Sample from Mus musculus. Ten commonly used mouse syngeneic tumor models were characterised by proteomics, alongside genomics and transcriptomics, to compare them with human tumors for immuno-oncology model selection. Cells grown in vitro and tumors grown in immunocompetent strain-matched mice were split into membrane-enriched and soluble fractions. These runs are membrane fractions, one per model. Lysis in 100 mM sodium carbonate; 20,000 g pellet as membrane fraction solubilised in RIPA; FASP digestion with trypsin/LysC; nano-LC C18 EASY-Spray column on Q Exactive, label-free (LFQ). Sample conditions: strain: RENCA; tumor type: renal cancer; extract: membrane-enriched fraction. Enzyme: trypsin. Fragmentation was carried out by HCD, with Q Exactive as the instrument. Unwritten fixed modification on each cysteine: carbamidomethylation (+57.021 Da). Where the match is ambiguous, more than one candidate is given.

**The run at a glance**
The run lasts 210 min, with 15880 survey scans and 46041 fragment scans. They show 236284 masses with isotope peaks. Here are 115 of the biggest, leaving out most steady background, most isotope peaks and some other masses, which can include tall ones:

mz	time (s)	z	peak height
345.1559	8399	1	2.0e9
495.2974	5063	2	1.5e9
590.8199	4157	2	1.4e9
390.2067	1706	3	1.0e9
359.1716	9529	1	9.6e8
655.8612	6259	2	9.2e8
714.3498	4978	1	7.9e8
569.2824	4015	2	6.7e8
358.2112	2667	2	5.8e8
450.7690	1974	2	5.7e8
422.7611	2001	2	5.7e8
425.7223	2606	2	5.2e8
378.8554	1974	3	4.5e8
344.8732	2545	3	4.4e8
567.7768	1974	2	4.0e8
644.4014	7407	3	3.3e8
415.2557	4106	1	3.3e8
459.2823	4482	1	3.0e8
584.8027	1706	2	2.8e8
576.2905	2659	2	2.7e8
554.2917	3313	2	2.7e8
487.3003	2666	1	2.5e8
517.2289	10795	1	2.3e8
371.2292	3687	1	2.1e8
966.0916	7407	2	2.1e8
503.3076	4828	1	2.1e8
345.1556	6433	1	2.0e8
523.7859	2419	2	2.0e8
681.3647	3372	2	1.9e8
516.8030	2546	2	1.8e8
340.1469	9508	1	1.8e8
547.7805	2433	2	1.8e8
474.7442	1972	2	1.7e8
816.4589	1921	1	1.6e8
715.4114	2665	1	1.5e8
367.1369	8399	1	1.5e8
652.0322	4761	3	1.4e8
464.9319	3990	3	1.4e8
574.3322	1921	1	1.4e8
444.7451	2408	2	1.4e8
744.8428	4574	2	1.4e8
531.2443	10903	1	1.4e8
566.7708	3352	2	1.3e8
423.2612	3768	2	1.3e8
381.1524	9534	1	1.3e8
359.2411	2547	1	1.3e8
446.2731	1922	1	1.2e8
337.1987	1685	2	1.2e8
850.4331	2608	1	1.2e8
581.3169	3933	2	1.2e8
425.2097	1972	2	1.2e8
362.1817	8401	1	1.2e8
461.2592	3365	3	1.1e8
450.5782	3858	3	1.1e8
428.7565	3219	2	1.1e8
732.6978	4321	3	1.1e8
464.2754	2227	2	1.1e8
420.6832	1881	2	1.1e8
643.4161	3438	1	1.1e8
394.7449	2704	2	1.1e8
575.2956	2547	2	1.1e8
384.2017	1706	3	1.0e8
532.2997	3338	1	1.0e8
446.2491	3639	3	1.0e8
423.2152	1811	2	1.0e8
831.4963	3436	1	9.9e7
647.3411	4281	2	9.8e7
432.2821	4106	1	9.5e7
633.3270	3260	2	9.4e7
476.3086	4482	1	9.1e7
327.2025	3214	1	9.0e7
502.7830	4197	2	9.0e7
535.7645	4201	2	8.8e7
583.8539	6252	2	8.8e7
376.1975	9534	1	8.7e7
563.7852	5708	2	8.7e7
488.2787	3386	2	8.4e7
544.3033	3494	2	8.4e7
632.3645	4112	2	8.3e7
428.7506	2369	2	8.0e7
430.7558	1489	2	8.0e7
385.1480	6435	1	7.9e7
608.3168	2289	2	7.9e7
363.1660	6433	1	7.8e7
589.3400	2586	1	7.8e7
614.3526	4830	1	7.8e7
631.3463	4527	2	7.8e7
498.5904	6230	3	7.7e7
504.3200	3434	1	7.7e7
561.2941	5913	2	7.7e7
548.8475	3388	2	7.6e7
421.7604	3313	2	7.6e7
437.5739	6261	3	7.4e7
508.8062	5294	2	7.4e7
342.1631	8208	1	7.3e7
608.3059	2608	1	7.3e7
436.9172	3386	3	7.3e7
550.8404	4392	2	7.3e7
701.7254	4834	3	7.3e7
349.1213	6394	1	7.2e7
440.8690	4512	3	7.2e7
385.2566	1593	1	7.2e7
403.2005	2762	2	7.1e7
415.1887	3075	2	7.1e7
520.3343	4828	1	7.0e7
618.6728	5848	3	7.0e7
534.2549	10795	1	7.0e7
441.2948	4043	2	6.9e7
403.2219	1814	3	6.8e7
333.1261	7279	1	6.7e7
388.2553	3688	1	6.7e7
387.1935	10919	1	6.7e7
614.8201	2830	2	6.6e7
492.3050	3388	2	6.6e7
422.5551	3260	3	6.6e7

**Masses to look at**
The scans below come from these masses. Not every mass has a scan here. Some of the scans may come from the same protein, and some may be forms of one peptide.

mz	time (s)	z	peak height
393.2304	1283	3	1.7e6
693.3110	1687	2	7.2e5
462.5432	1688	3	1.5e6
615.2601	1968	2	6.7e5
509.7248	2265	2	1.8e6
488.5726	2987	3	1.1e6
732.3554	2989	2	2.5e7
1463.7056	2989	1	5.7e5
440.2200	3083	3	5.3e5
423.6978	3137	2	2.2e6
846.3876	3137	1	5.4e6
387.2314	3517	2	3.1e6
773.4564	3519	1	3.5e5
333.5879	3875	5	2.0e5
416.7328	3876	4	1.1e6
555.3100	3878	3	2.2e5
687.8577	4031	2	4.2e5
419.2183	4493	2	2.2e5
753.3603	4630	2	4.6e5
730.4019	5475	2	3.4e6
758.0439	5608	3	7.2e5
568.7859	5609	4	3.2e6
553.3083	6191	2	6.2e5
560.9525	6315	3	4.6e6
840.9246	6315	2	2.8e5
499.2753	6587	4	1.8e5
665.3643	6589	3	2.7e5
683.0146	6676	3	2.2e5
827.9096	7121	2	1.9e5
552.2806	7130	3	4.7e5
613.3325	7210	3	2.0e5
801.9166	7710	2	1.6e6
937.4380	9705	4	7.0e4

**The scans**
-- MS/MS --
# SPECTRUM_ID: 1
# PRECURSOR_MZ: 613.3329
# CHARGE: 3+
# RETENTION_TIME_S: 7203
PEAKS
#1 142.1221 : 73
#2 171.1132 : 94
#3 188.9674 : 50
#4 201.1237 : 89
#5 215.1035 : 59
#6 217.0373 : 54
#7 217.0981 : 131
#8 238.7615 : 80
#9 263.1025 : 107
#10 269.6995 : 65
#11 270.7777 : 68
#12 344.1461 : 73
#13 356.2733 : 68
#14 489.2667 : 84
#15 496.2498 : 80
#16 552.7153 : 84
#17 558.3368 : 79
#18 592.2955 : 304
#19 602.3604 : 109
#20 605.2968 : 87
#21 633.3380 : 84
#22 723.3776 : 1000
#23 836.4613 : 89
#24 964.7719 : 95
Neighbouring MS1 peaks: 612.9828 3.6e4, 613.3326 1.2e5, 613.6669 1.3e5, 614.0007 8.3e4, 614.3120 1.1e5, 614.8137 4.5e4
ID: FDLGLEDVLIPHVDAGK (confidence 90%)
Matched peaks: 723.3776: y7, 263.1025: b2, 171.1132: int(LG), 836.4613: y8, 489.2667: y5, 344.1461: int(EDV), 215.1035: int(DV)

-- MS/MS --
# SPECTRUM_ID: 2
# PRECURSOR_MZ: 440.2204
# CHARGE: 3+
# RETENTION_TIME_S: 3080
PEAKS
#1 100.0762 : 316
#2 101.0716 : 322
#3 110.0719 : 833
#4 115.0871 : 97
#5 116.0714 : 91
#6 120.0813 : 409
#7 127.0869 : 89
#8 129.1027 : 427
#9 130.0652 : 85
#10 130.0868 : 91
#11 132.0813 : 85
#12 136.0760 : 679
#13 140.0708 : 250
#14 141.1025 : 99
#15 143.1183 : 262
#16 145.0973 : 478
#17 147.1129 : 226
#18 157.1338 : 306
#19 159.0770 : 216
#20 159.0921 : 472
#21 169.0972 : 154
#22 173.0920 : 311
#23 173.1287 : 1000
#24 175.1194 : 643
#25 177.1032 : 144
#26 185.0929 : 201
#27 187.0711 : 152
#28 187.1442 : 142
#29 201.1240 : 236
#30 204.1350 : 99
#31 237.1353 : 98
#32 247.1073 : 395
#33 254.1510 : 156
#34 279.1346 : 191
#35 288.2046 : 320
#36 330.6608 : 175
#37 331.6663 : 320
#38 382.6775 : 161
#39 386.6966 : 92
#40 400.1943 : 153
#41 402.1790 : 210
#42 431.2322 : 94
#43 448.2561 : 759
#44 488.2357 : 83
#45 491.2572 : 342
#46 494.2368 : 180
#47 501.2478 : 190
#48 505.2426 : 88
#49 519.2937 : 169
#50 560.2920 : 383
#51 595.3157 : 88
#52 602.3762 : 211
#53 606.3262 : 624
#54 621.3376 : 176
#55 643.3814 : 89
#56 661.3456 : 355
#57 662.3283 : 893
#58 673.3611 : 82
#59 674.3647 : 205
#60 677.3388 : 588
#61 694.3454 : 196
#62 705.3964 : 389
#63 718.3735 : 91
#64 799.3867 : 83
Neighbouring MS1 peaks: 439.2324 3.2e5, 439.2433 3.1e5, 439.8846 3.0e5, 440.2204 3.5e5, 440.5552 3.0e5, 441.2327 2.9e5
ID: ETLDAQTFHTR (confidence 80%) / QYQVHPAFGDR at M+1 (confidence 5%)
More than one sequence is compatible with the scan.
Matched peaks, assuming the first: 110.0719: imm H, 175.1194: y1, 120.0813: imm F, 560.2920: y4, 661.3456: y5, 101.0716: imm Q, 386.6966: y6-NH3 2+, 488.2357: y8 2+

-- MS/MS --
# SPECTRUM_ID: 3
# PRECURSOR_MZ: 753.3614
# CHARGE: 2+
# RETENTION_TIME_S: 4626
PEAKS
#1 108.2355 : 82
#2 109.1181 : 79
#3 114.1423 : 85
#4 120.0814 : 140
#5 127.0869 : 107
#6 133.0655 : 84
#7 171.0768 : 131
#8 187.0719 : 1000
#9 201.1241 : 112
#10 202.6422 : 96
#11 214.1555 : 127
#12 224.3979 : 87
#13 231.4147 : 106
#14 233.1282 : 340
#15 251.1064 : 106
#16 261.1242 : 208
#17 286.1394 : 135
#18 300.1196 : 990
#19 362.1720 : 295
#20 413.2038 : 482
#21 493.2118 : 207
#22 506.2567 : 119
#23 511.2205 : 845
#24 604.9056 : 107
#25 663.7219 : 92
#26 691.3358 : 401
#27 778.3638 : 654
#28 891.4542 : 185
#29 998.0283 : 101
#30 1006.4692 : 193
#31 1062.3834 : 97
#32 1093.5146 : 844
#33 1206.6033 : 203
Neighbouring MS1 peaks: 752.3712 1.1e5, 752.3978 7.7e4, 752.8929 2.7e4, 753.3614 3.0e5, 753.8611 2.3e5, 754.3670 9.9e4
ID: [Acetyl]-AGEISDLSANSGGSAK (confidence 99%)
Matched peaks: 187.0719: int(GE), 300.1196: b3, 1093.5146: y12, 778.3638: y9, 413.2038: b4, 691.3358: y8, 1206.6033: y13, 891.4542: y10, 171.0768: b2, 506.2567: y6, 201.1241: y2-NH3

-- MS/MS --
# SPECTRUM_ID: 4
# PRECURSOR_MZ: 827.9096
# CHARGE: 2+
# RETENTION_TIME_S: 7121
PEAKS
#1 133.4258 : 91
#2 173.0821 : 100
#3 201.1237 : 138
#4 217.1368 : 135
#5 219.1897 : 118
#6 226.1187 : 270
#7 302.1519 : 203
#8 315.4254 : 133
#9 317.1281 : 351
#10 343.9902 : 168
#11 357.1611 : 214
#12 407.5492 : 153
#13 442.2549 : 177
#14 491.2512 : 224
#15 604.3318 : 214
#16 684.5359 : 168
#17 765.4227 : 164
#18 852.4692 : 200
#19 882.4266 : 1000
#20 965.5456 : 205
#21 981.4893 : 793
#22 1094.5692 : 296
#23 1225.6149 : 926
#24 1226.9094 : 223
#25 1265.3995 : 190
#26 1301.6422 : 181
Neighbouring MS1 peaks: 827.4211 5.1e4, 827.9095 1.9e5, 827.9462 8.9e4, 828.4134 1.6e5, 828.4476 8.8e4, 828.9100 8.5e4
ID: GAMGIMLVYDITNEK (confidence 90%)
Matched peaks: 882.4266: y7, 1225.6149: y10, 981.4893: y8, 317.1281: b4, 1094.5692: y9, 491.2512: y4, 604.3318: y5, 302.1519: int(MGI)

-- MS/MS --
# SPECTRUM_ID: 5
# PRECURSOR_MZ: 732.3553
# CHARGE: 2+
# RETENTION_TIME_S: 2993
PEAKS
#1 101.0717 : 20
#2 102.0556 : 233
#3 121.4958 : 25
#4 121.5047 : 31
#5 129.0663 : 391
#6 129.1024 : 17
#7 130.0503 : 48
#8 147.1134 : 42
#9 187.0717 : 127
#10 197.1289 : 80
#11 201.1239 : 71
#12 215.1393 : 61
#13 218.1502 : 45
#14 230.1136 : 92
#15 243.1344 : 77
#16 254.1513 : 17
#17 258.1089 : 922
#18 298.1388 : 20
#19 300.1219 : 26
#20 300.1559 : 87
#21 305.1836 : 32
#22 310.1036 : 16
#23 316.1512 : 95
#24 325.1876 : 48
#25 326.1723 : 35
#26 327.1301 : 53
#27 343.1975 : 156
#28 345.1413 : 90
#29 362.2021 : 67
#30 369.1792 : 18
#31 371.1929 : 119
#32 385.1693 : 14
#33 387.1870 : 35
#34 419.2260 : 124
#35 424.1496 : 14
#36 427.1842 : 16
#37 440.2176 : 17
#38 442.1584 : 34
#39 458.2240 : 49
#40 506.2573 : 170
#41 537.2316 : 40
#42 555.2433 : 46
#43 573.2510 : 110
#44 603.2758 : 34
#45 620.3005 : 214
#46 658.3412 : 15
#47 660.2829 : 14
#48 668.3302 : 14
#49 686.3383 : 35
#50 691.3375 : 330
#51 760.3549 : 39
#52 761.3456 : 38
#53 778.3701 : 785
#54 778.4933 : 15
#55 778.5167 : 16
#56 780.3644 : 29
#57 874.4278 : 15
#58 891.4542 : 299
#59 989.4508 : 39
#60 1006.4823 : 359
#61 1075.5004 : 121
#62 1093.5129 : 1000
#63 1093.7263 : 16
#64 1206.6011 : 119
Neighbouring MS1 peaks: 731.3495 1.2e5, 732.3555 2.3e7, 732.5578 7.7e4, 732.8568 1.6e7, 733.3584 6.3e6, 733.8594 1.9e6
Compared with scan 3, this peptide measures about 42.01 Da lighter. The peaks in common include that scan's y6, y8, y9, y10, y12 and y13. Shifted by that mass: scan 3's b2 to 129.0663, b3 to 258.1089, b4 to 371.1929.
ID: AGEISDLSANSGGSAK (confidence 99%)
Matched peaks: 1093.5129: y12, 258.1089: b3, 778.3701: y9, 129.0663: b2, 1006.4823: y11, 691.3375: y8, 891.4542: y10, 102.0556: imm E, 620.3005: y7, 506.2573: y6, 343.1975: a4, 187.0717: int(GE), 419.2260: y5, 1075.5004: y12-H2O, 371.1929: b4, 1206.6011: y13, 573.2510: b6, 316.1512: int(ISD), 230.1136: a3, 300.1559: int(GEI), 243.1344: int(EI), 201.1239: y2-NH3, 362.2021: y4, 215.1393: int(EI-CO), 458.2240: b5, 555.2433: b6-H2O, 218.1502: y2, 147.1134: y1, 989.4508: y11-NH3, 760.3549: y9-H2O, 761.3456: y9-NH3, 686.3383: b7, 387.1870: int(GEIS), 603.2758: y7-NH3, 305.1836: y3, 101.0717: a2, 298.1388: int(ISD-H2O), 440.2176: b5-H2O, 129.1024: y1-H2O, 874.4278: y10-NH3, 658.3412: a7, 668.3302: y14 2+

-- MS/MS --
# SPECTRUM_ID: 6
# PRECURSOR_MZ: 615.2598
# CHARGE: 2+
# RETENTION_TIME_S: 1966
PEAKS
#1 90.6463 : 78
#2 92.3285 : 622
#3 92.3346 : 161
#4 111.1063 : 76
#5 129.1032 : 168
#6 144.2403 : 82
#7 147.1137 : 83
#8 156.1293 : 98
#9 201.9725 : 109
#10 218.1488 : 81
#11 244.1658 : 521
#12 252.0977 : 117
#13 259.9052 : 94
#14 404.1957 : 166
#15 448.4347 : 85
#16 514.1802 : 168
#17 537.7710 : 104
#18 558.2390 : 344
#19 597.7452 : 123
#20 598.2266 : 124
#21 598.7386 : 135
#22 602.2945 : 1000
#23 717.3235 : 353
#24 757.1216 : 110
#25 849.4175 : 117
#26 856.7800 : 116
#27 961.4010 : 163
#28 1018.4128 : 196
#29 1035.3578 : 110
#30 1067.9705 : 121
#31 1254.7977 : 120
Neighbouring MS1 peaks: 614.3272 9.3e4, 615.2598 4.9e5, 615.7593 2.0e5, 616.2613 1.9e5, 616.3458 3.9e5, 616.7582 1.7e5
ID: NPGDEDPTCPK (confidence 99%)
Matched peaks: 602.2945: y5, 244.1658: y2, 717.3235: y6, 558.2390: y10 2+, 1018.4128: y9, 514.1802: int(PGDED), 129.1032: y1-H2O, 404.1957: y3, 961.4010: y8, 252.0977: b3-NH3, 147.1137: y1

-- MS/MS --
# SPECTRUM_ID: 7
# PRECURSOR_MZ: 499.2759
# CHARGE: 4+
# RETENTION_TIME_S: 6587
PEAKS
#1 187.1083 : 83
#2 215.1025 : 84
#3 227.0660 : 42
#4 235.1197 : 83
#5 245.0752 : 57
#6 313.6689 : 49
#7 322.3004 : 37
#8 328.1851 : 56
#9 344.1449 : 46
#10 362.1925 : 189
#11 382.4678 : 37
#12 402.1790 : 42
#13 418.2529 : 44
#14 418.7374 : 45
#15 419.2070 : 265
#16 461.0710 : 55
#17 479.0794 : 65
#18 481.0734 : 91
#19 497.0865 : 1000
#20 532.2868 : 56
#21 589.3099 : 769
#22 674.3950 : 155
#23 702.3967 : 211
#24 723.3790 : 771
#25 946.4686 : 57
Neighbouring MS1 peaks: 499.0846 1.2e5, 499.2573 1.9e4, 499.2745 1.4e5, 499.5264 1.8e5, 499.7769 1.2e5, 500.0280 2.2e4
ID: RFDLGLEDVLIPHVDAGK (confidence 90%)
Matched peaks: 723.3790: y7, 589.3099: b5, 419.2070: b3, 702.3967: b6, 362.1925: y7 2+, 215.1025: int(DV), 235.1197: int(PH), 187.1083: y2-NH3, 946.4686: b8, 532.2868: b4, 313.6689: y6 2+, 344.1449: int(EDV), 418.7374: y8 2+, 402.1790: b3-NH3

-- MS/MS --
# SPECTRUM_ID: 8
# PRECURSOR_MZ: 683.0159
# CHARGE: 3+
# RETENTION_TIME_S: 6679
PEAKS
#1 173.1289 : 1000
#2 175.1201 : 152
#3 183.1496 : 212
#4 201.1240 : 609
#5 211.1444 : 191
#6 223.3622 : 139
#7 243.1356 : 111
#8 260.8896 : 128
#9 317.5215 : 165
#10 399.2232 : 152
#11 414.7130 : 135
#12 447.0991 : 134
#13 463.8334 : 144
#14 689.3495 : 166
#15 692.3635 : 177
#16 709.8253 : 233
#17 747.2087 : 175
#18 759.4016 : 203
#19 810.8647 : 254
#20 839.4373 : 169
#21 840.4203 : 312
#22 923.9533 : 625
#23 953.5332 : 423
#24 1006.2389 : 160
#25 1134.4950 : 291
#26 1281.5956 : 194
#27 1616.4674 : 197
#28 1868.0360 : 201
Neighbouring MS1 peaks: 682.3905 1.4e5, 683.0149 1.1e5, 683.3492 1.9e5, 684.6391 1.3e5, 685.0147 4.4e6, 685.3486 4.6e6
ID: TVLLTTHFMDEADLLGDR (confidence 90%)
Matched peaks: 173.1289: a2, 923.9533: y16 2+, 201.1240: b2, 1134.4950: y10, 810.8647: y14 2+, 709.8253: y12 2+, 759.4016: y7, 1281.5956: y11, 399.2232: int(DLLG), 175.1201: y1

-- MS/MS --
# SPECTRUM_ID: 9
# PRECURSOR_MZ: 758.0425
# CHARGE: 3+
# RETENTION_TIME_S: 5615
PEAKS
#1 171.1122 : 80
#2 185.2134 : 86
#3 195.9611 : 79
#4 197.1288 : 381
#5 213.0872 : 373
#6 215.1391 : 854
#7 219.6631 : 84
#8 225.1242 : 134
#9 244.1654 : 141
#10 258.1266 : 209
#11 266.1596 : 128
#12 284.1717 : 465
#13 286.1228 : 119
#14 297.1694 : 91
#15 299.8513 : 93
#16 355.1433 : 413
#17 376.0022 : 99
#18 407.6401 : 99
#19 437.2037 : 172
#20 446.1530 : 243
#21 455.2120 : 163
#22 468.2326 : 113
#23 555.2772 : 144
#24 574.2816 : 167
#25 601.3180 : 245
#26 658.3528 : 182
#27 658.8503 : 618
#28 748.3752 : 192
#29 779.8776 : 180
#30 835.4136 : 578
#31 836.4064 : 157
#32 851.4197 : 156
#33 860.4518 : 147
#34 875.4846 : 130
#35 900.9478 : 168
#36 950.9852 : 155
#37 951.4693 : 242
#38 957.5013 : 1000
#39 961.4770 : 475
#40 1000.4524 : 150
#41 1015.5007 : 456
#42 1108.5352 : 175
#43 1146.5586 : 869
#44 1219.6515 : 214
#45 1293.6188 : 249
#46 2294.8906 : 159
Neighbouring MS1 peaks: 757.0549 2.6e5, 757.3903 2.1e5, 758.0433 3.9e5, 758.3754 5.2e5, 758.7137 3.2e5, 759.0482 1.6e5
ID: ELETVAAHQFPDVSFSMVHK (confidence 99%)
Matched peaks: 1146.5586: y10, 215.1391: a2, 835.4136: y7, 961.4770: b9-H2O, 284.1717: y2, 1015.5007: y18 2+, 213.0872: int(PD), 1293.6188: y11, 601.3180: y5, 748.3752: y6, 779.8776: y13 2+, 1108.5352: b10-H2O, 455.2120: b4-H2O, 836.4064: b15 2+, 851.4197: b8, 950.9852: y17 2+, 555.2772: b10-NH3 2+, 225.1242: b2-H2O, 266.1596: y2-H2O, 171.1122: int(VA)

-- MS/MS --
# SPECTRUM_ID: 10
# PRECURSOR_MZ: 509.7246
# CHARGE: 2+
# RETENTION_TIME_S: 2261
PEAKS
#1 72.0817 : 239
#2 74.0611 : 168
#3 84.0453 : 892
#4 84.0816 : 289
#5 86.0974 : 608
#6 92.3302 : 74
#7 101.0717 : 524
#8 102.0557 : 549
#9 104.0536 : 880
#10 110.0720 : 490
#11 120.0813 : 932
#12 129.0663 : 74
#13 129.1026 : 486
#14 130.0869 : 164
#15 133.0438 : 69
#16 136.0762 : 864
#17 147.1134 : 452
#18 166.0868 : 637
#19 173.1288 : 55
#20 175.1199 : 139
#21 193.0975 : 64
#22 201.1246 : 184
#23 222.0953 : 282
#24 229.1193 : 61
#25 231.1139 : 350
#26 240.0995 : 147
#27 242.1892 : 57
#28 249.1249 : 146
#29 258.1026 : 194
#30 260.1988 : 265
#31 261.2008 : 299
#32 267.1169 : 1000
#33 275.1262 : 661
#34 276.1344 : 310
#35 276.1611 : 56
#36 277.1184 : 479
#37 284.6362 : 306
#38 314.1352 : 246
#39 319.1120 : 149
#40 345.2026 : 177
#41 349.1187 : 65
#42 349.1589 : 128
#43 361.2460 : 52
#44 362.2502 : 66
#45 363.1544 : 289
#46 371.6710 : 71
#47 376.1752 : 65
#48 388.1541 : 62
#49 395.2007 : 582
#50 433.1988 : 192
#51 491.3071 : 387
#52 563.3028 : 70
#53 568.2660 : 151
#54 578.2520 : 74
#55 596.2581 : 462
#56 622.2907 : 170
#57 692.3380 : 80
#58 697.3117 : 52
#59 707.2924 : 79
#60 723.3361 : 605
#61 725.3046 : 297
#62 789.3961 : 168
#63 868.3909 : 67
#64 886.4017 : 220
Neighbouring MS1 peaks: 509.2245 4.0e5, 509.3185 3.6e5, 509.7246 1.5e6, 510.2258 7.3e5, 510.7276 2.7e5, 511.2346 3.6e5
ID: HHTGYEQF (confidence 99%)
Matched peaks: 120.0813: imm F, 84.0453: imm E-H2O, 136.0762: imm Y, 275.1262: b2, 166.0868: y1, 102.0557: imm E, 101.0717: imm Q, 110.0720: imm H, 277.1184: y2-NH3, 596.2581: b5, 276.1344: y2-H2O, 725.3046: b6, 363.1544: b6 2+, 433.1988: b4, 74.0611: imm T, 568.2660: a5, 707.2924: b6-H2O, 578.2520: b5-H2O, 376.1752: b3, 697.3117: a6

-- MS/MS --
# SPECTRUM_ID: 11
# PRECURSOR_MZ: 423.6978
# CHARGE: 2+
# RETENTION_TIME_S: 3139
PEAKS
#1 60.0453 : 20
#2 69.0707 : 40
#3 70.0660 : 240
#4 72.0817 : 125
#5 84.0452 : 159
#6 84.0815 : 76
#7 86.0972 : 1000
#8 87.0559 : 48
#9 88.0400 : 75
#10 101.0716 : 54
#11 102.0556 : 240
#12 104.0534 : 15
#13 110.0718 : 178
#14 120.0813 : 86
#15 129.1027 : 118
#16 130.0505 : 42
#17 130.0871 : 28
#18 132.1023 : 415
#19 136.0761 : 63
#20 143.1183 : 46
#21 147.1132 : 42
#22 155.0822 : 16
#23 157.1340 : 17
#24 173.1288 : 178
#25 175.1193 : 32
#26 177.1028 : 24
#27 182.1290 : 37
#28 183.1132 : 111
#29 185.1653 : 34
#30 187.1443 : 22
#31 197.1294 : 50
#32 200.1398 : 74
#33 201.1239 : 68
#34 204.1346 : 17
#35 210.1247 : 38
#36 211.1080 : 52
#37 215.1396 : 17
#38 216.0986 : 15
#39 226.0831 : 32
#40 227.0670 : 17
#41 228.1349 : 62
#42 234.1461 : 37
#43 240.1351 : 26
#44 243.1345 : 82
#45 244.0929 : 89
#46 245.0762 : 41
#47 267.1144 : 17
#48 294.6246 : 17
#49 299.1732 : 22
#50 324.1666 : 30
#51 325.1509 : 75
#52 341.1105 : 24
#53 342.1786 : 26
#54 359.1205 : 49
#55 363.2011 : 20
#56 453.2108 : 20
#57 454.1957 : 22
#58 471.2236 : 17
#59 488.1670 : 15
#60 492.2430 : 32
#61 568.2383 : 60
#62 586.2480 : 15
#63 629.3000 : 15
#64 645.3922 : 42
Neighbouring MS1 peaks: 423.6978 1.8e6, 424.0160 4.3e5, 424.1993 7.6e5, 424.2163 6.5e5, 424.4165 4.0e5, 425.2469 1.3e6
ID: QVNEDEL (confidence 95%)
Matched peaks: 86.0972: imm L/I, 132.1023: y1, 102.0556: imm E, 84.0452: imm E-H2O, 72.0817: imm V, 244.0929: int(NE), 243.1345: y2-H2O, 325.1509: b3-NH3, 88.0400: imm D, 200.1398: a2, 228.1349: b2, 568.2383: b5-H2O, 101.0716: a1, 211.1080: b2-NH3, 359.1205: int(NED), 87.0559: imm N, 245.0762: int(ED), 210.1247: b2-H2O, 226.0831: int(NE-H2O), 324.1666: b3-H2O, 342.1786: b3, 341.1105: int(NED-H2O), 454.1957: b4-NH3, 453.2108: b4-H2O, 471.2236: b4, 227.0670: int(ED-H2O), 216.0986: int(NE-CO), 488.1670: int(NEDE), 586.2480: b5

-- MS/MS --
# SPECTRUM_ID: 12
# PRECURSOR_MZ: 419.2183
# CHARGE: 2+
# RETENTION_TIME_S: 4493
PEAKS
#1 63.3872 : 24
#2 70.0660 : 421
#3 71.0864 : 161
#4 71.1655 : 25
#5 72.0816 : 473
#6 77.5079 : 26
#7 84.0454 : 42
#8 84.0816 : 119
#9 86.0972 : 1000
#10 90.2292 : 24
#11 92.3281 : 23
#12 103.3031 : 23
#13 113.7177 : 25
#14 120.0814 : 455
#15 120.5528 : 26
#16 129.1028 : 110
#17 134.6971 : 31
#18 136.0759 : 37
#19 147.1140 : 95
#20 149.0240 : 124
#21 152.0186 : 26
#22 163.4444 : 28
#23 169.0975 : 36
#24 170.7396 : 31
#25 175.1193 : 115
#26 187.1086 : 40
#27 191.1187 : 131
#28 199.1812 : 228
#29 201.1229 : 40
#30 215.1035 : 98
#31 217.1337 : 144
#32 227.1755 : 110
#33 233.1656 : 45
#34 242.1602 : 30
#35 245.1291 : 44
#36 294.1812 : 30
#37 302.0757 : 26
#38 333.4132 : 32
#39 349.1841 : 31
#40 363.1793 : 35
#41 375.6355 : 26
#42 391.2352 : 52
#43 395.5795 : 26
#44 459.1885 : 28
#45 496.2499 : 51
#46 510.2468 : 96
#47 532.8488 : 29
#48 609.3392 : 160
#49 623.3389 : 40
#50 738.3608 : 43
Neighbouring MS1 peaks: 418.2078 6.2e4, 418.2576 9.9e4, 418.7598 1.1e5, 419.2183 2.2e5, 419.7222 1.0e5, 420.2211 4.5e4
ID: VDLFMGR (confidence 98%)
Matched peaks: 86.0972: imm L/I, 72.0816: imm V, 120.0814: imm F, 175.1193: y1, 215.1035: b2, 510.2468: y4, 738.3608: y6, 187.1086: a2, 623.3389: y5, 363.1793: y3

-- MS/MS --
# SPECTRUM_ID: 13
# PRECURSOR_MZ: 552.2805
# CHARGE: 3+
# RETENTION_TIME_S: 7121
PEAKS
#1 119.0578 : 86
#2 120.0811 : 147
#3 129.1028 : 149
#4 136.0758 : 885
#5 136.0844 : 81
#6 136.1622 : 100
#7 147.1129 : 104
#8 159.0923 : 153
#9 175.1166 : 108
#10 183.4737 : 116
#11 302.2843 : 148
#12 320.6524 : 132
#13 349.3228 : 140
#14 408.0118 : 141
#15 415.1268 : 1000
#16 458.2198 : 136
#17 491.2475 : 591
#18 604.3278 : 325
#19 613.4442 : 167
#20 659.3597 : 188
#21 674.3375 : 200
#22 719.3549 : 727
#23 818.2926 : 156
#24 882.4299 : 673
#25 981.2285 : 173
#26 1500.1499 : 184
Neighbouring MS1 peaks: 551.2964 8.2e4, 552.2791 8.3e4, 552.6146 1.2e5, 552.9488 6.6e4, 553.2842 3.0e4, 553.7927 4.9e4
The same neutral mass as scan 4, in a different charge state and at about the same time. Shared peaks include that scan's y4, y5 and y7.
ID: GAMGIMLVYDITNEK (confidence 90%)
Matched peaks: 136.0758: imm Y, 719.3549: y6, 882.4299: y7, 491.2475: y4, 604.3278: y5, 674.3375: b7, 129.1028: y1-H2O, 147.1129: y1

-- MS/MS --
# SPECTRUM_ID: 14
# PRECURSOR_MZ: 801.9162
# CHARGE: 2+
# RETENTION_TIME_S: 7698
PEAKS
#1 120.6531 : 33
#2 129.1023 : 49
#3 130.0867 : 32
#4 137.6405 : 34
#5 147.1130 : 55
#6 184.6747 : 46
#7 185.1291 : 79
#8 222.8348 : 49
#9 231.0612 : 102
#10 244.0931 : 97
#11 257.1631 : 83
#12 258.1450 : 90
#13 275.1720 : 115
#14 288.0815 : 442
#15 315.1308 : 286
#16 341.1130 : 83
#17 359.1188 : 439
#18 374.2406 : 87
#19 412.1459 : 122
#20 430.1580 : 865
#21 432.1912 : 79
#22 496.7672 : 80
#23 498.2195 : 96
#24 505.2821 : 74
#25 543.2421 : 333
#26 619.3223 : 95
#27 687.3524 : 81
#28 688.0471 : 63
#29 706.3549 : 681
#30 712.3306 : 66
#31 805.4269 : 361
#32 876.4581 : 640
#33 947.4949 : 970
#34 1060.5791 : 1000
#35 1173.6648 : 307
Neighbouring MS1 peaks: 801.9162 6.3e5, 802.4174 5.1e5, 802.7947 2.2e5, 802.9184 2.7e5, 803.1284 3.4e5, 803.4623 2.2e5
ID: DDGAAILAAVSNMVQK (confidence 75%)
Matched peaks: 1060.5791: y10, 947.4949: y9, 430.1580: b5, 706.3549: y6, 876.4581: y8, 288.0815: b3, 359.1188: b4, 805.4269: y7, 543.2421: b6, 1173.6648: y11, 315.1308: int(DGAA), 412.1459: b5-H2O, 275.1720: y2, 231.0612: b2, 244.0931: int(DGA), 619.3223: y5, 258.1450: y2-NH3, 374.2406: y3, 257.1631: y2-H2O, 341.1130: b4-H2O, 432.1912: int(VSNM), 185.1291: int(AI), 505.2821: y4, 147.1130: y1, 129.1023: y1-H2O, 130.0867: y1-NH3

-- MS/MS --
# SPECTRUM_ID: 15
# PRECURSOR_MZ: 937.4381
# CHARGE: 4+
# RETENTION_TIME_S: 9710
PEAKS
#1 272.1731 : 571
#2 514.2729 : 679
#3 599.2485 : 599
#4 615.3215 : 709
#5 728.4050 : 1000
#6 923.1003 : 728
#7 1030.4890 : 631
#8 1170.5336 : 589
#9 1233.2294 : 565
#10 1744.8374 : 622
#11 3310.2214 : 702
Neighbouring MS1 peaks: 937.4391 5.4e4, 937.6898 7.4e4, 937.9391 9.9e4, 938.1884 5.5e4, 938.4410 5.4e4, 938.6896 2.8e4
ID: GTPPDMPVFTEQMQVQEEQIDSVMDWLTNQPR (confidence 60%)
Matched peaks: 728.4050: y6, 615.3215: y5, 514.2729: y4, 599.2485: b6, 272.1731: y2

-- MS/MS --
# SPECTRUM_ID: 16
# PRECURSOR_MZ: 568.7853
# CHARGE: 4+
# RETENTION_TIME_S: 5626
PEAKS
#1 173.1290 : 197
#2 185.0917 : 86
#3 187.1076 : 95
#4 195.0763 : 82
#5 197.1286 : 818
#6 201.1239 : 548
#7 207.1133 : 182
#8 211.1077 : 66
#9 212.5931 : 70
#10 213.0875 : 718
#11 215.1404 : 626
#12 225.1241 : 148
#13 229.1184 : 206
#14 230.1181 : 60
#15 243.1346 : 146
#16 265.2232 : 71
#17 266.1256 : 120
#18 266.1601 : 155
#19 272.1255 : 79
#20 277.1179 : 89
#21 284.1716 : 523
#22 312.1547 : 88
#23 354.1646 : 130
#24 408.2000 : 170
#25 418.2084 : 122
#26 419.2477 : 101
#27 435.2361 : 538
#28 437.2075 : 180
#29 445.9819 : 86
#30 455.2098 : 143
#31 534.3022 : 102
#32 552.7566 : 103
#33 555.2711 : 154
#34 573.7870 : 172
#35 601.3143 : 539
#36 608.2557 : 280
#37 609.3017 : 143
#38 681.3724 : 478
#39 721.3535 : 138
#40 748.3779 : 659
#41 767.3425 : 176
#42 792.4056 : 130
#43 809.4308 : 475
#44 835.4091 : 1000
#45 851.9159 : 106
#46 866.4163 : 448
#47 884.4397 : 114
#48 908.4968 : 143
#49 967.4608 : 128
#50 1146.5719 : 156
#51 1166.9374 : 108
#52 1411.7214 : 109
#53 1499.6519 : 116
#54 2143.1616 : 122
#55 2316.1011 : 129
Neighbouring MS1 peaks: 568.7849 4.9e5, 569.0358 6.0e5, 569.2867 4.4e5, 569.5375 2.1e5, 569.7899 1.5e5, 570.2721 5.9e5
Same neutral mass as scan 9, at another charge and at about the same time. Recurring here: scan 9's y2, y5, y6, y7 and y10.
ID: ELETVAAHQFPDVSFSMVHK (confidence 90%)
Matched peaks: 835.4091: y7, 748.3779: y6, 215.1404: a2, 601.3143: y5, 284.1716: y2, 573.7870: y10 2+, 408.2000: int(AAHQ), 1146.5719: y10, 266.1601: y2-H2O, 555.2711: b10-NH3 2+, 225.1241: b2-H2O, 243.1346: b2, 455.2098: b4-H2O, 354.1646: b3-H2O, 418.2084: y7 2+, 312.1547: int(PDV)

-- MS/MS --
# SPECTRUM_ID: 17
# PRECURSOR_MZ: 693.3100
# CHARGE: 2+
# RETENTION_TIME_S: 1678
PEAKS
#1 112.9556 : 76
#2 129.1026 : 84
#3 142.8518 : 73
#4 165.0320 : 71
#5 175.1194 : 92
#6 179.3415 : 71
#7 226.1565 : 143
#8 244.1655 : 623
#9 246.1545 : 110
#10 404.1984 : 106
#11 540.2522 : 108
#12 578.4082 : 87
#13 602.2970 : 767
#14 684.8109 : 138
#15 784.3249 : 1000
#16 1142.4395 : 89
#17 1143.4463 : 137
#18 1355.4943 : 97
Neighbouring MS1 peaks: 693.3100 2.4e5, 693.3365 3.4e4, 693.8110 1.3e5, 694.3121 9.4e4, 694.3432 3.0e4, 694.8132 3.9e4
Compared with scan 6, the neutral mass is about 156.10 Da heavier. The peaks in common include scan 6's y2, y3 and y5.
ID: RNPGDEDPTCPK (confidence 90%)
Matched peaks: 784.3249: b7, 602.2970: y5, 244.1655: y2, 226.1565: y2-H2O, 540.2522: b5, 404.1984: y3, 1142.4395: b10, 129.1026: y1-H2O

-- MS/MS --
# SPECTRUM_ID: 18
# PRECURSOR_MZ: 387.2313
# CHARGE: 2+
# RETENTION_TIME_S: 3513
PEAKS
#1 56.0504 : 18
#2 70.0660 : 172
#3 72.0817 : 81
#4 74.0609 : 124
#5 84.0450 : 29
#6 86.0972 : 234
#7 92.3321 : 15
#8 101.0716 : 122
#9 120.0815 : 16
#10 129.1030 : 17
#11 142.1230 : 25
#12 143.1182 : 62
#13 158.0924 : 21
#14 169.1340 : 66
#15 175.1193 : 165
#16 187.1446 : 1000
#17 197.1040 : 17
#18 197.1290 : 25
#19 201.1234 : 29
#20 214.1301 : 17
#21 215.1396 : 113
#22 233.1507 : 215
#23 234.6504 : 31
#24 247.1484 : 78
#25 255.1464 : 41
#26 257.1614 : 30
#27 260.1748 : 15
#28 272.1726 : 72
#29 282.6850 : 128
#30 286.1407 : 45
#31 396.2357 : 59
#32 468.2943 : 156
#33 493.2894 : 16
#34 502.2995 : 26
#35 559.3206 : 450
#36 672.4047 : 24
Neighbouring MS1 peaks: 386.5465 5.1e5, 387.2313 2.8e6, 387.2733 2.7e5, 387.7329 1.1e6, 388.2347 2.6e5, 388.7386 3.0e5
ID: TLGDLVR (confidence 99%)
Matched peaks: 187.1446: a2, 559.3206: y5, 86.0972: imm L/I, 175.1193: y1, 74.0609: a1, 215.1396: b2, 72.0817: imm V, 286.1407: int(LGD), 257.1614: y2-NH3, 502.2995: y4, 197.1290: b2-H2O, 672.4047: y6, 158.0924: y1-NH3

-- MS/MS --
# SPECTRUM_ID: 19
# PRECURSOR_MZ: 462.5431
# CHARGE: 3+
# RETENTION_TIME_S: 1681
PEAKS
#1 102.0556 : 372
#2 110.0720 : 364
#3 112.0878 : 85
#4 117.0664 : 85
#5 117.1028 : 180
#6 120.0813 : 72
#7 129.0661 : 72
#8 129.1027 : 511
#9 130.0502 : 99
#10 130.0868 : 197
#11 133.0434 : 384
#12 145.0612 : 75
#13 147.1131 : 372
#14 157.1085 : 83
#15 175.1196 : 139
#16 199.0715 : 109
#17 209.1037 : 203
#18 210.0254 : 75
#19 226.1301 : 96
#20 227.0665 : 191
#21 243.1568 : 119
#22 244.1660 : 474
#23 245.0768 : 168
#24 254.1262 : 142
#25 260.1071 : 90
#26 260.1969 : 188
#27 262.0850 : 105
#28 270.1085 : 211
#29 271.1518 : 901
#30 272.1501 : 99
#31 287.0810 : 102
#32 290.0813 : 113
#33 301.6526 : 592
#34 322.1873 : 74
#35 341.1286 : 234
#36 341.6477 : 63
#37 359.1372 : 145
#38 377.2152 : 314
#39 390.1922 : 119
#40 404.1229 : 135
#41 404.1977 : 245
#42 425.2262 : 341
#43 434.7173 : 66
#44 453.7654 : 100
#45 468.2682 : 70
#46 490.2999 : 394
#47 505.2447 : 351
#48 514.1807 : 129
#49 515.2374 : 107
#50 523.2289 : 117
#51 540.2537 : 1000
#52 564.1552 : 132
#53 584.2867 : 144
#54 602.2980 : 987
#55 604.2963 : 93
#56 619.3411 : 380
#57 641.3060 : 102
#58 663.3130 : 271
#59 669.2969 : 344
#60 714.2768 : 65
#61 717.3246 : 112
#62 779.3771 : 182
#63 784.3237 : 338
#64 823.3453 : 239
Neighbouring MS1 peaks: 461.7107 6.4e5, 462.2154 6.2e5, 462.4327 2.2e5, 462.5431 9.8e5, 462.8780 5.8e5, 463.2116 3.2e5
The same neutral mass as scan 17, at another charge and at about the same time. The peaks in common include scan 17's b5, b7, y2, y3 and y5.
ID: RNPGDEDPTCPK (confidence 99%)
Matched peaks: 540.2537: b5, 602.2980: y5, 271.1518: b2, 301.6526: y5 2+, 129.1027: y1-H2O, 244.1660: y2, 133.0434: imm C(cam), 102.0556: imm E, 147.1131: y1, 505.2447: y4, 669.2969: b6, 425.2262: b4, 784.3237: b7, 404.1977: y3, 341.1286: int(PTC-H2O), 270.1085: int(PGD), 130.0868: y1-NH3, 227.0665: int(DE-H2O), 245.0768: int(DE), 359.1372: int(PTC), 584.2867: y5-H2O, 254.1262: b2-NH3, 514.1807: int(PGDED), 243.1568: a2, 523.2289: b5-NH3, 717.3246: y6, 262.0850: int(TC), 641.3060: a6, 112.0878: imm R-NH3

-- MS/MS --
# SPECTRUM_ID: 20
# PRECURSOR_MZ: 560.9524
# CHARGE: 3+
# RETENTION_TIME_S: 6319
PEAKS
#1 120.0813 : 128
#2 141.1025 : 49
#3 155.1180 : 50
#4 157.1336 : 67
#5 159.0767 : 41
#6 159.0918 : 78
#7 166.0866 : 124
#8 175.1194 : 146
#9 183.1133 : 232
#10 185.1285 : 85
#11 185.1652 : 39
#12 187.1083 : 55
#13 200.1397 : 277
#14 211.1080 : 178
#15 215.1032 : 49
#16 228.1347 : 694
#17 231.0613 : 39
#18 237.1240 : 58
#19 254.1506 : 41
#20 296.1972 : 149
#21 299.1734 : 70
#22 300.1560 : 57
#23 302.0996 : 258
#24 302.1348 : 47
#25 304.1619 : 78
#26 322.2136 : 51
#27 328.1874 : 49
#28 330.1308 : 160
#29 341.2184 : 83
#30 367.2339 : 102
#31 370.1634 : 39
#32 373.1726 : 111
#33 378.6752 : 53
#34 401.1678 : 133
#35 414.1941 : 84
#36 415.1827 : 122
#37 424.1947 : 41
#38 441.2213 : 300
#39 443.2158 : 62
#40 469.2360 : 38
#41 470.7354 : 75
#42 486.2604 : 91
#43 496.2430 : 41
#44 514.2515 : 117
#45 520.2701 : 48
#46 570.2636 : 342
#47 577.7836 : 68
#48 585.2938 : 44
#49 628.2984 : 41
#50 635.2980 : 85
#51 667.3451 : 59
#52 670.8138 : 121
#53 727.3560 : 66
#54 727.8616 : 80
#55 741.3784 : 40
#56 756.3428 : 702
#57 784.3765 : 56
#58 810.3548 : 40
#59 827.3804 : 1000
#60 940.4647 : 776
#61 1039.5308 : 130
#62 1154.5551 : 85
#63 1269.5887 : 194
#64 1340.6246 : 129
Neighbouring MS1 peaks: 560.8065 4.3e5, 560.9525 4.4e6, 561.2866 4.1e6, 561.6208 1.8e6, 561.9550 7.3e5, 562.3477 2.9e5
ID: INLADDVLAWEHER (confidence 99%)
Matched peaks: 827.3804: y6, 940.4647: y7, 756.3428: y5, 228.1347: b2, 570.2636: y4, 441.2213: y3, 200.1397: a2, 302.0996: int(ADD), 1269.5887: y10, 211.1080: b2-NH3, 330.1308: int(DDV), 175.1194: y1, 401.1678: int(ADDV), 1039.5308: y8, 1340.6246: y11, 415.1827: int(LADD), 670.8138: y11 2+, 185.1285: int(LA), 635.2980: y10 2+, 1154.5551: y9, 414.1941: y6 2+, 341.2184: b3, 727.8616: y12 2+ isotope, 159.0918: imm W, 304.1619: y2, 470.7354: y7 2+, 299.1734: int(NLA), 577.7836: y9 2+, 157.1336: int(LA-CO), 727.3560: y12 2+, 443.2158: int(DDVL), 300.1560: int(LAD), 784.3765: y13 2+, 187.1083: int(DV-CO), 378.6752: y5 2+, 215.1032: int(DV), 328.1874: int(DVL), 520.2701: y8 2+, 424.1947: y3-NH3, 741.3784: b7, 810.3548: y6-NH3, 370.1634: y5-NH3 2+, 231.0613: int(DD)

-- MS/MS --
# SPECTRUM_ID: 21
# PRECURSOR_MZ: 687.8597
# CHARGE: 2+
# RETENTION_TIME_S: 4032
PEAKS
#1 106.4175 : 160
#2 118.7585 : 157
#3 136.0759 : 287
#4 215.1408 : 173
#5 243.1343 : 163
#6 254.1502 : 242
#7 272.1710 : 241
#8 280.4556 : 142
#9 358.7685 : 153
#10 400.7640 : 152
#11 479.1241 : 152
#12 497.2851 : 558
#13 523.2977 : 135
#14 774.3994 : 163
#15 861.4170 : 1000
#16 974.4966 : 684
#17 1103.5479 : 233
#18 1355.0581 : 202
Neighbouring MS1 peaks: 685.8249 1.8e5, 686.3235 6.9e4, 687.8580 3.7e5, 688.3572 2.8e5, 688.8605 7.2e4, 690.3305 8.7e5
ID: ASIEISNYPQPR (confidence 90%)
Matched peaks: 861.4170: y7, 974.4966: y8, 497.2851: y4, 136.0759: imm Y, 254.1502: b3-H2O, 272.1710: y2, 1103.5479: b10, 215.1408: int(IE-CO), 243.1343: int(IE), 774.3994: y6

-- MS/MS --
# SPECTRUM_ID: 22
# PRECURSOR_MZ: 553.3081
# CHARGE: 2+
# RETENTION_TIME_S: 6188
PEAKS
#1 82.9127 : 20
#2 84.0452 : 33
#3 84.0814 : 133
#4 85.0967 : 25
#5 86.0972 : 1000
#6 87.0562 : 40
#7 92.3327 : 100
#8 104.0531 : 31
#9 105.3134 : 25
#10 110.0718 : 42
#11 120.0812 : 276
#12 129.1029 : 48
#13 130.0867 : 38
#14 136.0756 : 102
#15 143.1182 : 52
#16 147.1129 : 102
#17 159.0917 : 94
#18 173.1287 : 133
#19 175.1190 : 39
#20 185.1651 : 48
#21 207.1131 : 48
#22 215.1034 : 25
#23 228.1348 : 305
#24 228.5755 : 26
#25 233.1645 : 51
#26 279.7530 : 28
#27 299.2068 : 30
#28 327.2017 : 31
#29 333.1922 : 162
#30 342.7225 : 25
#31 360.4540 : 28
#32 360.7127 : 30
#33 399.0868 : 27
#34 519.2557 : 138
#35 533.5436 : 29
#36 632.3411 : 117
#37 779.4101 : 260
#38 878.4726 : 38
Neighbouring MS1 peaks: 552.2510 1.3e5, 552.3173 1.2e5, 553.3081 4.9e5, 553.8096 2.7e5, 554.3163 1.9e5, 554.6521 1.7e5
ID: GGLVFIGEWK (confidence 99%)
Matched peaks: 86.0972: imm L/I, 228.1348: b3, 120.0812: imm F, 779.4101: y6, 333.1922: y2, 519.2557: y4, 84.0814: imm K-NH3, 632.3411: y5, 147.1129: y1, 159.0917: imm W, 129.1029: y1-H2O, 87.0562: a2, 130.0867: y1-NH3, 878.4726: y7, 84.0452: imm E-H2O, 327.2017: b4, 299.2068: a4

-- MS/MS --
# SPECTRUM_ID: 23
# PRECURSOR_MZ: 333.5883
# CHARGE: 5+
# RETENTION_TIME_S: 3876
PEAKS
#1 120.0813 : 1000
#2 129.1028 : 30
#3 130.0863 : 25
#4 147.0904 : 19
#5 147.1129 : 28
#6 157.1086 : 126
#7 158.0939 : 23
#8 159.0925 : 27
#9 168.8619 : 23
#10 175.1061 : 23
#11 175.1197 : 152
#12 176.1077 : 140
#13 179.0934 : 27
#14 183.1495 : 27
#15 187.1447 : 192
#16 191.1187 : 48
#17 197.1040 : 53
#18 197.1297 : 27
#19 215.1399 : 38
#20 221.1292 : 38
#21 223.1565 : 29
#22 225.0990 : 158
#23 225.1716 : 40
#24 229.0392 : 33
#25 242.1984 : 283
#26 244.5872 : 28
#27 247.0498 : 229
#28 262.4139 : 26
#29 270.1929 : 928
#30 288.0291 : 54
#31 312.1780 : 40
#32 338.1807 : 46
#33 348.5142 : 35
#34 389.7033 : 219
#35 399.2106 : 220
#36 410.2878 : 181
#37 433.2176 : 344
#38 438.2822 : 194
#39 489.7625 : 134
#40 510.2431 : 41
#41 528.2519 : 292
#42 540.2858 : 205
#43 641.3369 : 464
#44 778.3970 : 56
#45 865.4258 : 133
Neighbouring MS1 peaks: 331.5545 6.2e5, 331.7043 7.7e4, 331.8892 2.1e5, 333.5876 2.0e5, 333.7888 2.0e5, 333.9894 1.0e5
ID: RLPAFTLSHLESHR (confidence 99%)
Matched peaks: 120.0813: imm F, 270.1929: b2, 641.3369: y5, 433.2176: y7 2+, 528.2519: y4, 242.1984: a2, 399.2106: y3, 389.7033: y6 2+, 540.2858: y9 2+, 438.2822: b4, 187.1447: int(TL-CO), 410.2878: a4, 225.0990: int(SH), 175.1197: y1, 489.7625: y8 2+, 865.4258: y7, 157.1086: y1-H2O, 778.3970: y6, 197.1040: int(SH-CO), 338.1807: int(LSH), 510.2431: y4-H2O, 312.1780: y2, 215.1399: int(TL), 197.1297: int(TL-H2O), 158.0939: y1-NH3

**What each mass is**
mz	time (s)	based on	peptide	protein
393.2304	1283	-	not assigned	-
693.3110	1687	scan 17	RNPGDEDPTCPK	CIP7 (Q9JM45)
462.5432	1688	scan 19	RNPGDEDPTCPK	CIP7 (Q9JM45)
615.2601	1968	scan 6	NPGDEDPTCPK	CIP7 (Q9JM45)
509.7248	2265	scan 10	HHTGYEQF	Lamp2
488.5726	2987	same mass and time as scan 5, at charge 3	AGEISDLSANSGGSAK	Fxyd2
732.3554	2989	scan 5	AGEISDLSANSGGSAK	Fxyd2
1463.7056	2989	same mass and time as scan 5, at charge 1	AGEISDLSANSGGSAK	Fxyd2
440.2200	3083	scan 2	ETLDAQTFHTR (uncertain)	Met, if the peptide is right
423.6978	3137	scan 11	QVNEDEL	Fxyd2
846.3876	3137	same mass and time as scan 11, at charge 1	QVNEDEL	Fxyd2
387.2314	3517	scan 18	TLGDLVR	Gcn1
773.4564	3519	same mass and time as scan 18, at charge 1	TLGDLVR	Gcn1
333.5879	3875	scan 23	RLPAFTLSHLESHR	Ncln
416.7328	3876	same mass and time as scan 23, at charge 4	RLPAFTLSHLESHR	Ncln
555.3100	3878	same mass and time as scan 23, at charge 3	RLPAFTLSHLESHR	Ncln
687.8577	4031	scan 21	ASIEISNYPQPR	Abca3
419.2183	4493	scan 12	VDLFMGR	Met
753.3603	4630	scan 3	[Acetyl]-AGEISDLSANSGGSAK	Fxyd2
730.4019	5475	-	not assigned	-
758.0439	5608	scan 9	ELETVAAHQFPDVSFSMVHK	Ncln
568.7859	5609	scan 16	ELETVAAHQFPDVSFSMVHK	Ncln
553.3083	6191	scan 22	GGLVFIGEWK	Man1a2
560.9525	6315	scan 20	INLADDVLAWEHER	Ncln
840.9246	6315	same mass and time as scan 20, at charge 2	INLADDVLAWEHER	Ncln
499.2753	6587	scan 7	RFDLGLEDVLIPHVDAGK	Man1a2
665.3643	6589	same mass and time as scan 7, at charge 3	RFDLGLEDVLIPHVDAGK	Man1a2
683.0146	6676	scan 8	TVLLTTHFMDEADLLGDR	Abca3 (or a close relative)
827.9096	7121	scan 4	GAMGIMLVYDITNEK	Rab8a (or a close relative)
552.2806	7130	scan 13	GAMGIMLVYDITNEK	Rab8a (or a close relative)
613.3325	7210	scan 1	FDLGLEDVLIPHVDAGK	Man1a2
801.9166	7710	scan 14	DDGAAILAAVSNMVQK (uncertain)	-
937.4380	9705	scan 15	GTPPDMPVFTEQMQVQEEQIDSVMDWLTNQPR (uncertain)	Ncln, if the peptide is right

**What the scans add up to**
- Scans 1, 7 and 22: 3 peptides of Mannosyl-oligosaccharide 1,2-alpha-mannosidase IB (Man1a2, P39098). These scans cover residues 65-82 and 440-449 of its 641 residues.
- Scans 3, 5 and 11: 2 peptides of Sodium/potassium-transporting ATPase subunit gamma (Fxyd2, Q04646). These scans cover residues 2-17 and 64-70 of its 70 residues.
- Scans 6, 17 and 19: 2 peptides of CIP7 (2010204K13Rik, Q9JM45). These scans cover residues 65-76 of its 83 residues.
- Scans 8 and 21: 2 peptides of Phospholipid-transporting ATPase ABCA3 (Abca3, Q8R420). These scans cover residues 715-732 and 1070-1081 of its 1704 residues. 1 of the peptides could also come from a close relative.
- Scans 9, 16, 20 and 23: 3 peptides of BOS complex subunit NCLN (Ncln, Q8VCM8). These scans cover residues 340-359, 361-374 and 379-392 of its 563 residues. Scan 15 may belong here too.